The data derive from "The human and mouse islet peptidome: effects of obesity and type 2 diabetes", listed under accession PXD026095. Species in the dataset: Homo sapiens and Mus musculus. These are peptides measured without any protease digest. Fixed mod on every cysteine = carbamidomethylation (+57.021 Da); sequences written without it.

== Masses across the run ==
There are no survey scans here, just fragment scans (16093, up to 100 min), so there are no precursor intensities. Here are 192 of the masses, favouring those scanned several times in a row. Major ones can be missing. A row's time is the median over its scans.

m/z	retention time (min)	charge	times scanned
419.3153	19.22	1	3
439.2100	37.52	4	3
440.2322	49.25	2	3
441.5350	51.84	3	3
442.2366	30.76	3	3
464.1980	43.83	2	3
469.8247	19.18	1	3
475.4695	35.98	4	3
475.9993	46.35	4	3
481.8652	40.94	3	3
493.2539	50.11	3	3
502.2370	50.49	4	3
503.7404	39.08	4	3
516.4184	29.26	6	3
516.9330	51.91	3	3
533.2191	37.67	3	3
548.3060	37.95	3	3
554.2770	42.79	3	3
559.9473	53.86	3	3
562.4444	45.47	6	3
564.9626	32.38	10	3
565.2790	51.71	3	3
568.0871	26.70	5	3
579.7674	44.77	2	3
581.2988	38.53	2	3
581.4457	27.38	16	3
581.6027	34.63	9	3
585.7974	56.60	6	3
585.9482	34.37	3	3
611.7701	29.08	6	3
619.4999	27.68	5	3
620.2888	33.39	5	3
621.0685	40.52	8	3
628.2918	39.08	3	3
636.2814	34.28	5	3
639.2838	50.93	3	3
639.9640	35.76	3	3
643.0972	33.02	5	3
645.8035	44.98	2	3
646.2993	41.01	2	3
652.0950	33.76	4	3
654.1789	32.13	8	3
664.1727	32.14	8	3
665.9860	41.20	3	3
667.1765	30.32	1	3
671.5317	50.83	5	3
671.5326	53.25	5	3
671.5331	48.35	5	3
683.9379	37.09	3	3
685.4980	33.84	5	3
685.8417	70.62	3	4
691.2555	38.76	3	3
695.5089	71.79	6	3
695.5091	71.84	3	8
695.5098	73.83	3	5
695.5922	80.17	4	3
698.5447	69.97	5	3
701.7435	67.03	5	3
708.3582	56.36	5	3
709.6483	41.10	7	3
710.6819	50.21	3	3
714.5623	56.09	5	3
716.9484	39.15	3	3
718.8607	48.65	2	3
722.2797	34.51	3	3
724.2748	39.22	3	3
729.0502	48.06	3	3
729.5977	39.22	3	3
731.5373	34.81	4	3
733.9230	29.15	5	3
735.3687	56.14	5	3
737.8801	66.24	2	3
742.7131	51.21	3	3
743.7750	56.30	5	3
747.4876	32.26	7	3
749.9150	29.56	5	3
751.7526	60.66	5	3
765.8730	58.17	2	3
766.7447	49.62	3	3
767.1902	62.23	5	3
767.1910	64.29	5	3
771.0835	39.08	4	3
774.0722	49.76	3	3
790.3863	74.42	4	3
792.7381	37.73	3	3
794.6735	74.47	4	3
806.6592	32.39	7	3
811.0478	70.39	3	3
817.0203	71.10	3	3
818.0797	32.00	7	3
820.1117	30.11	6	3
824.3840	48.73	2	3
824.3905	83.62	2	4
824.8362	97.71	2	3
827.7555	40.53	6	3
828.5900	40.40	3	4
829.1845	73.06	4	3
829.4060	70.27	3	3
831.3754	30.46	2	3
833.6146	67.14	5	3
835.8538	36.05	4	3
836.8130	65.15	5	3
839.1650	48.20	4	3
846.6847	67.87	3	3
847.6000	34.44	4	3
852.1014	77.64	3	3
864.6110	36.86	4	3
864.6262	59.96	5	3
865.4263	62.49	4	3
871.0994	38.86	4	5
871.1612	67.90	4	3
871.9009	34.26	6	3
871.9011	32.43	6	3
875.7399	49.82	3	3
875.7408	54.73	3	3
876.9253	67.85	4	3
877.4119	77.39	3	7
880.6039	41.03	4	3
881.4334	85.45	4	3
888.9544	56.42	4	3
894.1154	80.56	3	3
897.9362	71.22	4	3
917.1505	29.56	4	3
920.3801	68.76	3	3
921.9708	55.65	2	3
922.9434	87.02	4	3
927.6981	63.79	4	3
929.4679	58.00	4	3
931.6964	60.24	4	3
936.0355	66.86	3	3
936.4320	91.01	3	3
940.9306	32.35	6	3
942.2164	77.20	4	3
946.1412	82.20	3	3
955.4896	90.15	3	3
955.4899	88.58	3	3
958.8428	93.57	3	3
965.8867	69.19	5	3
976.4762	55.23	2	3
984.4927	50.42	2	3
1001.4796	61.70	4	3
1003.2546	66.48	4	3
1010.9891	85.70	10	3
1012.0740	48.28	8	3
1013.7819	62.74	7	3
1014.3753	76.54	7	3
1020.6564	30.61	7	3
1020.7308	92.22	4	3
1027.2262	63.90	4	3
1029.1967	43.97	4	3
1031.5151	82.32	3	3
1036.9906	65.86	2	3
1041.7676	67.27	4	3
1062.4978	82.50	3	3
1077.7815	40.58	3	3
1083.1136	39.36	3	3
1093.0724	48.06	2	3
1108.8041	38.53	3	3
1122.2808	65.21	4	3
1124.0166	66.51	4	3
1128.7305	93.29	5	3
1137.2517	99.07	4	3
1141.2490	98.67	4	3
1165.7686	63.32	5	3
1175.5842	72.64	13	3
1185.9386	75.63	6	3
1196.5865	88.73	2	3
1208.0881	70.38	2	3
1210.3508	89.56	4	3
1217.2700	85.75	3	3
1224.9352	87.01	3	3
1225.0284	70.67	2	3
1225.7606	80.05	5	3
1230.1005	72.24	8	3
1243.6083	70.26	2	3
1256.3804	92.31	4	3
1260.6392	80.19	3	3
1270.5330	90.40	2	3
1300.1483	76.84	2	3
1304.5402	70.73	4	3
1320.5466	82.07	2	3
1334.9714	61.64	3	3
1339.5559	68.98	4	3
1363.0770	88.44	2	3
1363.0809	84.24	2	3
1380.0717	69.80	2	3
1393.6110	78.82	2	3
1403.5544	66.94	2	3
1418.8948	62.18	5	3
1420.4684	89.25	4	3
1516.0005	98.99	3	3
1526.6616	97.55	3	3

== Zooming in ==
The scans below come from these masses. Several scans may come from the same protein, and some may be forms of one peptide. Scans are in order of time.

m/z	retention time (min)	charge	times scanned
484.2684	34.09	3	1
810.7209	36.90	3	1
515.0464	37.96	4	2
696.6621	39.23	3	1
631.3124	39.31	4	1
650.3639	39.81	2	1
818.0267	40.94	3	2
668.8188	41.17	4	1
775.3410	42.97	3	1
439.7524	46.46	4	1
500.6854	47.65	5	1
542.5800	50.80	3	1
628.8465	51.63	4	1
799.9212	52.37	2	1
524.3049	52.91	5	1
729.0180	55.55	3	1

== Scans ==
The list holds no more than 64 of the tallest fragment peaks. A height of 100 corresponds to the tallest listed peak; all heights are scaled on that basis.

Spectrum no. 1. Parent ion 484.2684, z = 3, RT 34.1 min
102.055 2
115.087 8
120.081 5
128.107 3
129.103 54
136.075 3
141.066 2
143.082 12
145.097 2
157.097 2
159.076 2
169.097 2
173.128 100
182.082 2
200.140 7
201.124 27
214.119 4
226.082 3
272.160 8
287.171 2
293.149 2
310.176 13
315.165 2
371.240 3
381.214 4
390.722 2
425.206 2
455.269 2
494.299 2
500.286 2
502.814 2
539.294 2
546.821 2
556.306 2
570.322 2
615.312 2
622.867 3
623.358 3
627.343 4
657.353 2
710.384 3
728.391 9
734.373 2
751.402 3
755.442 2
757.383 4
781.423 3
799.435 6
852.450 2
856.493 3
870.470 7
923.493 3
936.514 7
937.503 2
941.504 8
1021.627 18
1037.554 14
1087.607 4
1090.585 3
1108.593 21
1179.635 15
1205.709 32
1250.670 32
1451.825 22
Annotated peaks: {"y1+": 182.082, "y2+": 310.176, "y3+": 381.214, "y4+": 494.299, "y6+": 751.402, "y8+": 936.514, "y9+": 1037.554, "y10+": 1108.593, "y11+": 1179.635, "y12+": 1250.670, "b2+": 201.124, "b3+": 272.160, "y2-NH3+": 293.149, "y6-NH3+": 734.373, "y10-H2O+": 1090.585, "a2+": 173.128, "internal AA-CO": 115.087, "internal TG-H2O": 141.066, "internal AA": 143.082, "internal TG": 159.076, "internal AK": 200.140, "internal AAA": 214.119, "internal TGK": 287.171, "internal AAAT": 315.165, "Imm-E": 102.055, "Imm-Y": 136.075, "y8+ M+1": 937.503}
Proposed sequence: SLAAATGKQELAKY [99%]
Protein: Somatostatin (Sst, P60041, Mus musculus)

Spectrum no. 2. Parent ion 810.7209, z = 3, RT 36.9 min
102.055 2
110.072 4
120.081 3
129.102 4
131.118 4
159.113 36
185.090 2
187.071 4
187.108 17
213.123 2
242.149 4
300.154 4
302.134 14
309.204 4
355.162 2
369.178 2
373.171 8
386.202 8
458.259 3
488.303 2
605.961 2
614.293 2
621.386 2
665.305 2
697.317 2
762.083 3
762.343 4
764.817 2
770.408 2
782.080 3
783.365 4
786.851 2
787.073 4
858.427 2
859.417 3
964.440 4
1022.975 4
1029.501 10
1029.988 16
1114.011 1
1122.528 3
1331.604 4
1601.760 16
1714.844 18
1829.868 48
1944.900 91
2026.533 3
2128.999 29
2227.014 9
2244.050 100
Annotated peaks: {"y4+": 386.202, "y14+": 1331.604, "y16+": 1601.760, "y18+": 1829.868, "y19+": 1944.900, "y20++": 1029.501, "y21+": 2128.999, "y22+": 2244.050, "y22++": 1122.528, "b2+": 187.108, "b3+": 302.134, "b4+": 373.171, "b20++": 1022.975, "y19-NH3++": 964.440, "y22-NH3+": 2227.014, "y22-NH3++": 1114.011, "b4-H2O+": 355.162, "a2+": 159.113, "internal SP": 185.090, "internal DA": 187.071, "internal DAL": 300.154, "internal SSPP": 369.178, "Imm-E": 102.055, "y20++ M+1": 1029.988}
Proposed sequence: SVDALDDINRPGSTESGRSSPPSS-(amid) [90%]
Protein: Lipolysis-stimulated lipoprotein receptor (Lsr, Q99KG5, Mus musculus)

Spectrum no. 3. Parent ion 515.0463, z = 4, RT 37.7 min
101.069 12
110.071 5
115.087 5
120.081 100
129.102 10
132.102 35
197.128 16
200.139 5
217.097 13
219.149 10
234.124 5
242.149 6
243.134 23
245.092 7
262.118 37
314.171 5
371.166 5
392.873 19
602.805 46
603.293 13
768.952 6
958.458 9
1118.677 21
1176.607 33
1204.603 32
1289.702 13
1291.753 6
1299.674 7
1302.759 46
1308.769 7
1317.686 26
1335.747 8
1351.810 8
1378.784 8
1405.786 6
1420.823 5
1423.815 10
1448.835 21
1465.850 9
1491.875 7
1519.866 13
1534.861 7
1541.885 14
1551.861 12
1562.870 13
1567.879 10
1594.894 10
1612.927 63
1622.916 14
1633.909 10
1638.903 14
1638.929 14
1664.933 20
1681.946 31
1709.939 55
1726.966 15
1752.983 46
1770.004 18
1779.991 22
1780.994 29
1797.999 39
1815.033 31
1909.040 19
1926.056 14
Annotated peaks: {"y1+": 132.102, "b2+": 262.118, "b14+": 1541.885, "b15+": 1612.927, "b16+": 1726.966, "b17+": 1797.999, "b18+": 1926.056, "y2-H2O+": 242.149, "y2-NH3+": 243.134, "y3-NH3+": 314.171, "y16-H2O+": 1664.933, "b2-NH3+": 245.092, "b15-H2O+": 1594.894, "b16-NH3+": 1709.939, "b17-H2O+": 1779.991, "b17-NH3+": 1780.994, "b18-NH3+": 1909.040, "a2+": 234.124, "a17+": 1770.004, "internal KA": 200.139, "Imm-Q": 101.069, "Imm-F": 120.081}
Proposed sequence: FNIDKAKNLRAKAAANAQL [90%]
Protein: Urocortin-3 (Ucn3, Q924A4, Mus musculus)

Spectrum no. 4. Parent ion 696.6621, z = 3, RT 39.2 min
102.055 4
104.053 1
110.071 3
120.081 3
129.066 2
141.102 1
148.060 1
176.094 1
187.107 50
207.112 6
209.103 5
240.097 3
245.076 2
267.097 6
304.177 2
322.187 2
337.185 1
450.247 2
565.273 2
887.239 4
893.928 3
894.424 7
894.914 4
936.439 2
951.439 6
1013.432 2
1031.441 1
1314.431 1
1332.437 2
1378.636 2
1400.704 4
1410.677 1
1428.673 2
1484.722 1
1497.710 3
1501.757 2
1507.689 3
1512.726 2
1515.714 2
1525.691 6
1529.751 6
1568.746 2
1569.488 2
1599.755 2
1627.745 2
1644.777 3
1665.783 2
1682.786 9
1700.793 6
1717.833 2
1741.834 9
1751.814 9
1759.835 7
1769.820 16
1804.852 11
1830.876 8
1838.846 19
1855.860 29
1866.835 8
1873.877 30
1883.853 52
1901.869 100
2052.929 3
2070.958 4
Annotated peaks: {"y2+": 187.107, "y16+": 1830.876, "b8+": 1031.441, "b11+": 1428.673, "b12+": 1515.714, "b14+": 1700.793, "b15++": 894.424, "b16+": 1901.869, "b16++": 951.439, "b2-H2O+": 240.097, "b8-H2O+": 1013.432, "b11-H2O+": 1410.677, "b12-H2O+": 1497.710, "b13-H2O+": 1568.746, "b14-H2O+": 1682.786, "b15-H2O+": 1769.820, "b16-H2O+": 1883.853, "a1+": 102.055, "a11+": 1400.704, "a16+": 1873.877, "internal DE": 245.076, "Imm-M": 104.053, "b15++ M+1": 894.914}
Proposed sequence: EQDEMRLELQRSANSNPA [90%]
Protein: Somatostatin (Sst, P60041, Mus musculus)

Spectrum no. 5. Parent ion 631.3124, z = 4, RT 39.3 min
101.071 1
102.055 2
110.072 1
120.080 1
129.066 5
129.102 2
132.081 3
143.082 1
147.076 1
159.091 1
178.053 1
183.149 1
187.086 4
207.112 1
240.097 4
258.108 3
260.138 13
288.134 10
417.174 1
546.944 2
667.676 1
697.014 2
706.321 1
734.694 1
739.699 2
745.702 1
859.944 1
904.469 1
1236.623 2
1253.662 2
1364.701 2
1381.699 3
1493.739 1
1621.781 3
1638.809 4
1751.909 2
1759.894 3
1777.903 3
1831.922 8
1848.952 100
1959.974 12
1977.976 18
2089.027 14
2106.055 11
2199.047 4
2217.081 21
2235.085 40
Annotated peaks: {"y12+": 1253.662, "y13+": 1381.699, "y15+": 1638.809, "y15+++": 546.944, "y16+": 1751.909, "y17+": 1848.952, "y18+": 1977.976, "y19+": 2106.055, "y20+": 2235.085, "y20+++": 745.702, "b2+": 288.134, "b3+": 417.174, "y12-NH3+": 1236.623, "y13-NH3+": 1364.701, "y14-NH3+": 1493.739, "y15-NH3+": 1621.781, "y17-NH3+": 1831.922, "y18-H2O+": 1959.974, "y19-NH3+": 2089.027, "y20-H2O+": 2217.081, "a2+": 260.138, "internal EQ-H2O": 240.097, "internal EQ": 258.108, "Imm-Q": 101.071, "Imm-E": 102.055, "Imm-W": 159.091}
Proposed sequence: TWEQEPLQEQPRGGWGSGRPRA [90%]
Protein: Lipolysis-stimulated lipoprotein receptor (Lsr, Q99KG5, Mus musculus)

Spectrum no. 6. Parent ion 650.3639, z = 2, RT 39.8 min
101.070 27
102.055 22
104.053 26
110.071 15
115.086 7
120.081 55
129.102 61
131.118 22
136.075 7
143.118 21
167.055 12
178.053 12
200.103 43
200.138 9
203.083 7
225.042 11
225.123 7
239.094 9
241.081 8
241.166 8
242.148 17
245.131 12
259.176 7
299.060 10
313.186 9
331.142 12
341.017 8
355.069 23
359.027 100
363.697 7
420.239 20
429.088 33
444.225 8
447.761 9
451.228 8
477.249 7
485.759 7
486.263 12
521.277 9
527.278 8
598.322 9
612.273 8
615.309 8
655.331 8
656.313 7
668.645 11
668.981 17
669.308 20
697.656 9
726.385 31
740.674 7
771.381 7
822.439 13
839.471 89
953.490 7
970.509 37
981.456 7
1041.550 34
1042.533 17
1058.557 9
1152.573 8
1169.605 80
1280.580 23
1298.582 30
Annotated peaks: {"y1+": 131.118, "y2+": 259.176, "b2+": 200.138, "b7+": 598.322, "b8+": 726.385, "b8++": 363.697, "b9+": 839.471, "b9++": 420.239, "b10+": 970.509, "b10++": 485.759, "b11+": 1041.550, "b11++": 521.277, "b12+": 1169.605, "y2-H2O+": 241.166, "y2-NH3+": 242.148, "y3-NH3+": 313.186, "y4-NH3+": 444.225, "b9-NH3+": 822.439, "b10-NH3+": 953.490, "b10-NH3++": 477.249, "b12-NH3+": 1152.573, "internal MAQ": 331.142, "Imm-Q": 101.070, "Imm-M": 104.053}
Proposed sequence: AKAAANAQLMAQI-(amid) [99%]
Protein: Urocortin-3 (Ucn3, Q924A4, Mus musculus)

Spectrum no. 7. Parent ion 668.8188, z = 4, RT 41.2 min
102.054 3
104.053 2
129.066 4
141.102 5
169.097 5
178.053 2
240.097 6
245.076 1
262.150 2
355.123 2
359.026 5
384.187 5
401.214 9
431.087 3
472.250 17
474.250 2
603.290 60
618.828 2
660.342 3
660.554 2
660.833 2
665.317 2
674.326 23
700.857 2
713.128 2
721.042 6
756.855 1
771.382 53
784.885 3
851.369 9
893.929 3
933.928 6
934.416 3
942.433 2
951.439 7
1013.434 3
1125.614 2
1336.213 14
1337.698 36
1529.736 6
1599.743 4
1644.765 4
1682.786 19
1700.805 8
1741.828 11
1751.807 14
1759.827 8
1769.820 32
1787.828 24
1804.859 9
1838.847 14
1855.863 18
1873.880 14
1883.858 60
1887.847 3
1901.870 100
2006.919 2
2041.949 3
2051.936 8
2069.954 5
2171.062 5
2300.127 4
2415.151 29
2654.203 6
Relative to scan 4, this peptide measures about 584.28 Da heavier. The peaks in common include scan 4's b14+, b16+ and b16++. Shifted by that mass: scan 4's y2+ to 771.382 (y7+ here), y16+ to 2415.151 (y21+ here).
Annotated peaks: {"y3+": 401.214, "y4+": 472.250, "y5+": 603.290, "y6+": 674.326, "y7+": 771.382, "y19+": 2171.062, "y20+": 2300.127, "y21+": 2415.151, "b14+": 1700.805, "b15+": 1787.828, "b16+": 1901.870, "b16++": 951.439, "b18+": 2069.954, "y3-NH3+": 384.187, "b2-H2O+": 240.097, "b3-H2O+": 355.123, "b8-H2O+": 1013.434, "b13-H2O++": 784.885, "b14-H2O+": 1682.786, "b15-H2O+": 1769.820, "b16-H2O+": 1883.858, "b16-H2O++": 942.433, "b18-H2O+": 2051.936, "a1+": 102.054, "a15+": 1759.827, "a16+": 1873.880, "a18+": 2041.949, "internal PA-CO": 141.102, "internal PA": 169.097, "internal DE": 245.076, "Imm-M": 104.053}
Proposed sequence: EQDEMRLELQRSANSNPAMAPRE [99%]
Protein: Somatostatin (Sst, P60041, Mus musculus)

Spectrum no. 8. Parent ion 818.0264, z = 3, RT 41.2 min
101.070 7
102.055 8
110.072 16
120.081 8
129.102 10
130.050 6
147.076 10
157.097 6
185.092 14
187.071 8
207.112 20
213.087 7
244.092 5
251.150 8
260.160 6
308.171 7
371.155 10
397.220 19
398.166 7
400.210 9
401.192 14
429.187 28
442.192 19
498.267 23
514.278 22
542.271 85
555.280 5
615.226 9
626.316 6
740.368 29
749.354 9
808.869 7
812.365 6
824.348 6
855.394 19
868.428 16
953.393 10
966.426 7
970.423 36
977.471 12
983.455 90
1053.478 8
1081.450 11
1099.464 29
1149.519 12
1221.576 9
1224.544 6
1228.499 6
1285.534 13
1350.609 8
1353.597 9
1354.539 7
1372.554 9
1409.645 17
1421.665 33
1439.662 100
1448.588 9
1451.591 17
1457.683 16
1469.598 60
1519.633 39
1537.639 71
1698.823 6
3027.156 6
Annotated peaks: {"y1+": 147.076, "y2+": 260.160, "y3+": 397.220, "y4+": 498.267, "y5+": 626.316, "y7+": 855.394, "y8+": 970.423, "y9+": 1099.464, "y10+": 1228.499, "y11+": 1285.534, "y12+": 1372.554, "y13+": 1469.598, "b4+": 429.187, "b5+": 542.271, "b7+": 740.368, "b8+": 868.428, "b9+": 983.455, "b12+": 1224.544, "b13+": 1353.597, "y1-NH3+": 130.050, "y8-NH3+": 953.393, "y9-H2O+": 1081.450, "y12-H2O+": 1354.539, "y13-H2O+": 1451.591, "b9-NH3+": 966.426, "b11-H2O+": 1149.519, "a2+": 207.112, "a4+": 401.192, "a5+": 514.278, "internal PS-CO": 157.097, "internal PS": 185.092, "internal GE": 187.071, "internal DP": 213.087, "internal QD": 244.092, "internal HL": 251.150, "internal GHL": 308.171, "internal PSGE": 371.155, "internal PTQD": 442.192, "internal PSGEED": 615.226, "Imm-Q": 101.070, "Imm-E": 102.055, "Imm-H": 110.072, "Imm-F": 120.081}
Proposed sequence: SFGHLPTQDPSGEEDDNQTHLQ [99%]
Protein: Urocortin-3 (Ucn3, Q924A4, Mus musculus)

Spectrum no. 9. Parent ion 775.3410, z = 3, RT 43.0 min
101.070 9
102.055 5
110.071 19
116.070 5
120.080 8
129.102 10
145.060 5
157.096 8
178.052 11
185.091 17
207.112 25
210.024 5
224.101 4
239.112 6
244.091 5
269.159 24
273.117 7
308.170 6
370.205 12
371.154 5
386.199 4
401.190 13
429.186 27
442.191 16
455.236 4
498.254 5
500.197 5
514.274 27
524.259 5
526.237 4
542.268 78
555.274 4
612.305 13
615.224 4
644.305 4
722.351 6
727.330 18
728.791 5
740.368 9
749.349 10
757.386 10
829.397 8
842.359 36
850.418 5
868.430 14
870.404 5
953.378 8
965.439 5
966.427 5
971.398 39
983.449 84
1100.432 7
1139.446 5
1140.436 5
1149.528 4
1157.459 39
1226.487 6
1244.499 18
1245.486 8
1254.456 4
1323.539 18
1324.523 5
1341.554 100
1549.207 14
Against scan 8, this peptide measures about 128.06 Da lighter. Shared peaks include that scan's b4+, b5+, b7+, b8+ and b9+. Moved by the same mass: scan 8's y3+ to 269.159 (y2+ here), y4+ to 370.205 (y3+ here), y7+ to 727.330 (y6+ here), y8+ to 842.359 (y7+ here), y9+ to 971.398 (y8+ here).
Annotated peaks: {"y2+": 269.159, "y3+": 370.205, "y5+": 612.305, "y6+": 727.330, "y7+": 842.359, "y8+": 971.398, "y9+": 1100.432, "y10+": 1157.459, "y11+": 1244.499, "y12+": 1341.554, "y13++": 728.791, "b4+": 429.186, "b5+": 542.268, "b7+": 740.368, "b8+": 868.430, "b9+": 983.449, "y8-H2O+": 953.378, "y10-H2O+": 1139.446, "y10-NH3+": 1140.436, "y11-H2O+": 1226.487, "y12-H2O+": 1323.539, "y12-NH3+": 1324.523, "b5-H2O+": 524.259, "b7-H2O+": 722.351, "b8-H2O+": 850.418, "b9-H2O+": 965.439, "b9-NH3+": 966.427, "b11-H2O+": 1149.528, "a2+": 207.112, "a4+": 401.190, "a5+": 514.274, "internal SG": 145.060, "internal PS-CO": 157.096, "internal PS": 185.091, "internal TH": 239.112, "internal QD": 244.091, "internal GHL": 308.170, "internal PSGE": 371.154, "internal PTQD": 442.191, "internal FGHL": 455.236, "internal PSGEE": 500.197, "internal PSGEED": 615.224, "Imm-Q": 101.070, "Imm-E": 102.055, "Imm-H": 110.071, "Imm-F": 120.080, "y11+ M+1": 1245.486}
Proposed sequence: SFGHLPTQDPSGEEDDNQTHL [99%]
Protein: Urocortin-3 (Ucn3, Q924A4, Mus musculus)

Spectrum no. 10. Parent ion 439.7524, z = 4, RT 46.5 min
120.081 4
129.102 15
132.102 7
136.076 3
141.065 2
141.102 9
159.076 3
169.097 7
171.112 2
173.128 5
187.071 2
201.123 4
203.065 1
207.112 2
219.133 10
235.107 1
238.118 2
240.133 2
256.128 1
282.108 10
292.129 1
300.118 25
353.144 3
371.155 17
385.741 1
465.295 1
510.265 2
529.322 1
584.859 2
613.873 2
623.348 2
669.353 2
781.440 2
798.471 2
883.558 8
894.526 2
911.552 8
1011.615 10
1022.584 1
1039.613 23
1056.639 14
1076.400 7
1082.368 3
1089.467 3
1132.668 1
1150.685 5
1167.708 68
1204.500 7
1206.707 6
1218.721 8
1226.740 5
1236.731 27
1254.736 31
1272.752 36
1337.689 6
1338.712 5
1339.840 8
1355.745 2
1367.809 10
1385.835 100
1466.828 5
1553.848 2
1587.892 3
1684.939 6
Annotated peaks: {"y1+": 132.102, "y2+": 219.133, "y11+": 1385.835, "y13+": 1587.892, "y14+": 1684.939, "b2+": 169.097, "b3+": 256.128, "b4+": 371.155, "y2-H2O+": 201.123, "b3-H2O+": 238.118, "b4-H2O+": 353.144, "a2+": 141.102, "internal PSD-H2O": 282.108, "internal PSD": 300.118, "internal PRLRQF": 798.471, "Imm-F": 120.081}
Proposed sequence: APSDPRLRQFLQKSL [99%]
Protein: Somatostatin (Sst, P60041, Mus musculus)

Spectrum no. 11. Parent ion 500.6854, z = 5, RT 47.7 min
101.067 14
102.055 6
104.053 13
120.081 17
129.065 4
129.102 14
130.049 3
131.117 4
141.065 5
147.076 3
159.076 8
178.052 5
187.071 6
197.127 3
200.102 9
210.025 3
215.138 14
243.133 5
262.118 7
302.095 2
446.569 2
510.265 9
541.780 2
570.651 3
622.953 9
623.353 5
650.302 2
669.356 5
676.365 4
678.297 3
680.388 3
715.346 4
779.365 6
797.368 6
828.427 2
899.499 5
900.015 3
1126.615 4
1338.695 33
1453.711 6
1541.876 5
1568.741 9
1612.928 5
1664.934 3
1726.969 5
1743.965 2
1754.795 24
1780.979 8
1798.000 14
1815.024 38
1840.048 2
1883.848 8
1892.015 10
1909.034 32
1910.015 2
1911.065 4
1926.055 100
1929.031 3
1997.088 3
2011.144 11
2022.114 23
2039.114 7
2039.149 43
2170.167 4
Compared with scan 6, the neutral mass is about 1199.68 Da heavier. The peaks in common include scan 6's y1+. Moved by the same mass: that scan's b7+ to 1798.000 (b17+ here), b8+ to 1926.055 (b18+ here), b9+ to 2039.149 (b19+ here), b10+ to 2170.167 (b20+ here).
Annotated peaks: {"y1+": 131.117, "b2+": 262.118, "b14+": 1541.876, "b15+": 1612.928, "b16+": 1726.969, "b17+": 1798.000, "b17++": 899.499, "b18+": 1926.055, "b19+": 2039.149, "b19+++": 680.388, "b20+": 2170.167, "b17-NH3+": 1780.979, "b18-NH3+": 1909.034, "b19-NH3+": 2022.114, "a19+": 2011.144, "internal AQ": 200.102, "Imm-M": 104.053, "Imm-F": 120.081, "b17++ M+1": 900.015, "b18-NH3+ M+1": 1910.015}
Proposed sequence: FNIDKAKNLRAKAAANAQLMAQI-(amid) [90%]
Protein: Urocortin-3 (Ucn3, Q924A4, Mus musculus)

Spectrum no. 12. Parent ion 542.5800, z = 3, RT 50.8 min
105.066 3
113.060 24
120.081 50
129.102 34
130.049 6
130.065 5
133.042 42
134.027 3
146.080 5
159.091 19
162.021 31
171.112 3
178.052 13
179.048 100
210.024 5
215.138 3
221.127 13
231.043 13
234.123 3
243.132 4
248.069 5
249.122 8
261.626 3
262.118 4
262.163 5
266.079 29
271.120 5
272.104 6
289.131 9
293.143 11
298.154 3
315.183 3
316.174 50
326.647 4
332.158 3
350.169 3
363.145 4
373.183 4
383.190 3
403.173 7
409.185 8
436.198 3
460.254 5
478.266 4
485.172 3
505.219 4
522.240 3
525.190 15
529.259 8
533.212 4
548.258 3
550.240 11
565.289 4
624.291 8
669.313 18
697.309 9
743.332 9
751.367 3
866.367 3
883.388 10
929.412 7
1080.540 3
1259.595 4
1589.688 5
Annotated peaks: {"y1+": 179.048, "y2+": 266.079, "y6+": 743.332, "y7+": 929.412, "b2+": 289.131, "b3+": 403.173, "b4+": 550.240, "b5+": 697.309, "b6+": 883.388, "b9+": 1259.595, "y2-H2O+": 248.069, "b2-H2O+": 271.120, "b2-NH3+": 272.104, "b4-NH3+": 533.212, "b6-NH3+": 866.367, "b8-NH3++": 548.258, "a1+": 133.042, "a4+": 522.240, "a5+": 669.313, "internal TF-CO": 221.127, "internal NF-CO": 234.123, "internal TF": 249.122, "internal NF": 262.118, "internal WK": 315.183, "internal TFT-H2O": 332.158, "internal TFT": 350.169, "internal NFF": 409.185, "internal KTFT": 478.266, "Imm-F": 120.081, "Imm-W": 159.091}
Proposed sequence: CKNFFWKTFTSC [98%]
Protein: Somatostatin (Sst, P60041, Mus musculus)

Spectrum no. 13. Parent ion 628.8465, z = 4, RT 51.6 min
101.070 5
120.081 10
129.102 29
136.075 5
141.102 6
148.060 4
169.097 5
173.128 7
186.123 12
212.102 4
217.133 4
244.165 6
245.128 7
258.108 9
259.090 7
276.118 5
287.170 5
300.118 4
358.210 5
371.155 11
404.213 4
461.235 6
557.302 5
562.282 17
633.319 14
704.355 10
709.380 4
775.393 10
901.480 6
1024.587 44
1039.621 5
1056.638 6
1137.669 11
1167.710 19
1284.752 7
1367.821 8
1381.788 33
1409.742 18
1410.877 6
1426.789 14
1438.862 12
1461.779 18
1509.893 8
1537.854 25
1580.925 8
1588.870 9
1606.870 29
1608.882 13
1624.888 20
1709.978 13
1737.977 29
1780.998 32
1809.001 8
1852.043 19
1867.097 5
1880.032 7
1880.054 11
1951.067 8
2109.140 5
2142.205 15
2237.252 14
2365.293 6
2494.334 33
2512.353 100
Compared with scan 10, this peptide measures about 756.38 Da heavier. The peaks in common include that scan's b2+ and b4+. Moved by the same mass: scan 10's y11+ to 2142.205 (y19+ here).
Annotated peaks: {"y1+": 148.060, "y2+": 276.118, "y3+": 404.213, "y4+": 461.235, "y5+": 562.282, "y6+": 633.319, "y7+": 704.355, "y8+": 775.393, "y19+": 2142.205, "b2+": 169.097, "b4+": 371.155, "b13+": 1537.854, "b14+": 1624.888, "b15+": 1737.977, "b16+": 1809.001, "b17+": 1880.054, "b18+": 1951.067, "b20+": 2109.140, "b21+": 2237.252, "b22+": 2365.293, "y2-H2O+": 258.108, "y2-NH3+": 259.090, "b14-H2O+": 1606.870, "a2+": 141.102, "a15+": 1709.978, "a16+": 1780.998, "a17+": 1852.043, "prec+": 2512.353, "internal TGK": 287.170, "internal PSD": 300.118, "internal ATGK": 358.210, "Imm-Q": 101.070, "Imm-F": 120.081}
Proposed sequence: APSDPRLRQFLQKSLAAATGKQE [99%]
Protein: Somatostatin (Sst, P60041, Mus musculus)

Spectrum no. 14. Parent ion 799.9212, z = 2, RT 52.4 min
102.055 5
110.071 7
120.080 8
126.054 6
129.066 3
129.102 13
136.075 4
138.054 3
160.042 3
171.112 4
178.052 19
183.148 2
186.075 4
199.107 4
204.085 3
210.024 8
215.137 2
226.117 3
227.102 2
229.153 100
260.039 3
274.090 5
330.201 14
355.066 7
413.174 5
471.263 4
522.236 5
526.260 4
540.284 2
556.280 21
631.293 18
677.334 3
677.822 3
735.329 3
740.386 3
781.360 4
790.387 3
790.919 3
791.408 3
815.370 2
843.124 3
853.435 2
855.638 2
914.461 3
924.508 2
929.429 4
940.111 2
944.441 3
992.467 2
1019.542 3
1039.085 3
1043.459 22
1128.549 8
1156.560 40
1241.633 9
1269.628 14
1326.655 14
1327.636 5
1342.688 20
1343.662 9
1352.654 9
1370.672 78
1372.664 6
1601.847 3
Annotated peaks: {"y2+": 229.153, "y3+": 330.201, "y11+": 1128.549, "y12+": 1241.633, "b4+": 471.263, "b5+": 631.293, "b7+": 815.370, "b9+": 929.429, "b10+": 1043.459, "b10++": 522.236, "b11+": 1156.560, "b12+": 1269.628, "b13+": 1370.672, "b13-H2O+": 1352.654, "b13-NH3++": 677.334, "a13+": 1342.688, "prec-H2O++": 790.919, "prec-NH3++": 791.408, "internal TP-CO": 171.112, "internal TP": 199.107, "internal LT": 215.137, "internal PSGGN": 413.174, "internal PSGGNI": 526.260}
Proposed sequence: RNSLCPSGGNILTPL [99%]
Protein: CD81 antigen (Cd81, P35762, Mus musculus)

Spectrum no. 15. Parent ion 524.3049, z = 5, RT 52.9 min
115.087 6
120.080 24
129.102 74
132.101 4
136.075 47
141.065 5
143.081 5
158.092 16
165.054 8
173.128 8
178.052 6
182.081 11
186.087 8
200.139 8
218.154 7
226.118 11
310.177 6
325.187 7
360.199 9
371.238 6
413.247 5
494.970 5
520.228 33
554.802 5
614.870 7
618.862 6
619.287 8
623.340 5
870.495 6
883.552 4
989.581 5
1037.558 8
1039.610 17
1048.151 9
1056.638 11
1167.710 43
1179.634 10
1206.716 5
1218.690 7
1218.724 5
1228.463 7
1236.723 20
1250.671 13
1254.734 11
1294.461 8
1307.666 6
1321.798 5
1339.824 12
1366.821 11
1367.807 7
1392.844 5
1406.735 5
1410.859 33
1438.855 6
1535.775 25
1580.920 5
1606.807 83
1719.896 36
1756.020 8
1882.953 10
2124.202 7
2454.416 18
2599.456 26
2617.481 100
Relative to scan 1, the neutral mass is about 1166.70 Da heavier. Shared peaks include that scan's y1+, y2+, y9+, y11+ and y12+. Shifted by that mass: scan 1's b2+ to 1367.807 (b11+ here), b3+ to 1438.855 (b12+ here).
Annotated peaks: {"y1+": 182.081, "y2+": 310.177, "y5+": 623.340, "y9+": 1037.558, "y10++": 554.802, "y11+": 1179.634, "y12+": 1250.671, "b8+": 1039.610, "b9+": 1167.710, "b10+": 1254.734, "b11+": 1367.807, "b12+": 1438.855, "b14+": 1580.920, "b19+": 2124.202, "b22++": 1218.724, "b10-H2O+": 1236.723, "b10-H2O++": 618.862, "b18-NH3++": 989.581, "a11+": 1339.824, "a12+": 1410.859, "prec+": 2617.481, "Imm-F": 120.080, "Imm-Y": 136.075}
Proposed sequence: PRLRQFLQKSLAAATGKQELAKY [99%]
Protein: Somatostatin (Sst, P60041, Mus musculus)

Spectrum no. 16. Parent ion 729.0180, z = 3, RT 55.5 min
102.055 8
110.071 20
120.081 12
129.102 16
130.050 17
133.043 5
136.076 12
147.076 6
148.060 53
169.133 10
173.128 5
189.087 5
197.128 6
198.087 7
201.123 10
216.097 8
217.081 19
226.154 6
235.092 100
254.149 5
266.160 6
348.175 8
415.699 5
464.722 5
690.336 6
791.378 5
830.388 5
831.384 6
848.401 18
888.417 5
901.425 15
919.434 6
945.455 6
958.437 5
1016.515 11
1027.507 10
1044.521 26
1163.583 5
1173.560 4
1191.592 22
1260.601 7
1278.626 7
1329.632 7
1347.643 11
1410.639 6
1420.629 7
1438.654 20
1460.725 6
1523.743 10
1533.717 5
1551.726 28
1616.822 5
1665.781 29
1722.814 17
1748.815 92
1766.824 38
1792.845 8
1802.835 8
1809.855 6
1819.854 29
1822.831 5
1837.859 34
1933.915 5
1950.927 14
Annotated peaks: {"y1+": 148.060, "y2+": 235.092, "y3+": 348.175, "b2+": 266.160, "b5+": 690.336, "b6+": 791.378, "b7+": 848.401, "b8+": 945.455, "b9+": 1044.521, "b10+": 1191.592, "b11+": 1278.626, "b12+": 1438.654, "b13+": 1551.726, "b14+": 1665.781, "b15+": 1766.824, "b16+": 1837.859, "b16++": 919.434, "y1-H2O+": 130.050, "y2-H2O+": 217.081, "b7-H2O+": 830.388, "b7-NH3+": 831.384, "b7-H2O++": 415.699, "b8-NH3++": 464.722, "b11-H2O+": 1260.601, "b13-H2O+": 1533.717, "b15-H2O+": 1748.815, "b16-H2O+": 1819.854, "b17-NH3+": 1933.915, "a9+": 1016.515, "a10+": 1163.583, "a13+": 1523.743, "a16+": 1809.855, "internal PV-CO": 169.133, "internal LS-CO": 173.128, "internal PV": 197.128, "internal NT-H2O": 198.087, "internal LS": 201.123, "internal NT": 216.097, "internal GPV": 254.149, "Imm-E": 102.055, "Imm-H": 110.071, "Imm-F": 120.081, "Imm-C(cam)": 133.043, "Imm-Y": 136.076}
Proposed sequence: HKFYNTGPVFSCLNTALSE [99%]
Protein: Urocortin-3 (Ucn3, Q924A4, Mus musculus)

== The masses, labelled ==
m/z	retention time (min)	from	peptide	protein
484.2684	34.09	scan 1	SLAAATGKQELAKY	Sst
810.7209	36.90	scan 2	SVDALDDINRPGSTESGRSSPPSS-(amid)	Lsr
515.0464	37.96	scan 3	FNIDKAKNLRAKAAANAQL	Ucn3
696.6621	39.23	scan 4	EQDEMRLELQRSANSNPA	Sst
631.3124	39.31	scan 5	TWEQEPLQEQPRGGWGSGRPRA	Lsr
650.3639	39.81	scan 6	AKAAANAQLMAQI-(amid)	Ucn3
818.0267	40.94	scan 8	SFGHLPTQDPSGEEDDNQTHLQ	Ucn3
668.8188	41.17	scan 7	EQDEMRLELQRSANSNPAMAPRE	Sst
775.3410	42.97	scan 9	SFGHLPTQDPSGEEDDNQTHL	Ucn3
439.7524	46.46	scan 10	APSDPRLRQFLQKSL	Sst
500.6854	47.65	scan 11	FNIDKAKNLRAKAAANAQLMAQI-(amid)	Ucn3
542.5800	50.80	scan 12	CKNFFWKTFTSC	Sst
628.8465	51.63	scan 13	APSDPRLRQFLQKSLAAATGKQE	Sst
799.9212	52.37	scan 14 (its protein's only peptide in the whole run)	RNSLCPSGGNILTPL	Cd81 (rests on one peptide)
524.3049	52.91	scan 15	PRLRQFLQKSLAAATGKQELAKY	Sst
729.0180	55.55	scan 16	HKFYNTGPVFSCLNTALSE	Ucn3

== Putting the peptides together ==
- Scans 1, 4, 7, 10, 12, 13 and 15: 7 peptides of Somatostatin (Sst, P60041, Mus musculus). These scans cover residues 25-51, 78-100 and 105-116 of its 116 residues.
- Scans 2 and 5: 2 peptides of Lipolysis-stimulated lipoprotein receptor (Lsr, Q99KG5, Mus musculus). These scans cover residues 413-434 and 436-459 of its 594 residues.
- Scans 3, 6, 8, 9, 11 and 16: 6 peptides of Urocortin-3 (Ucn3, Q924A4, Mus musculus). These scans cover residues 24-42, 58-79 and 138-160 of its 164 residues.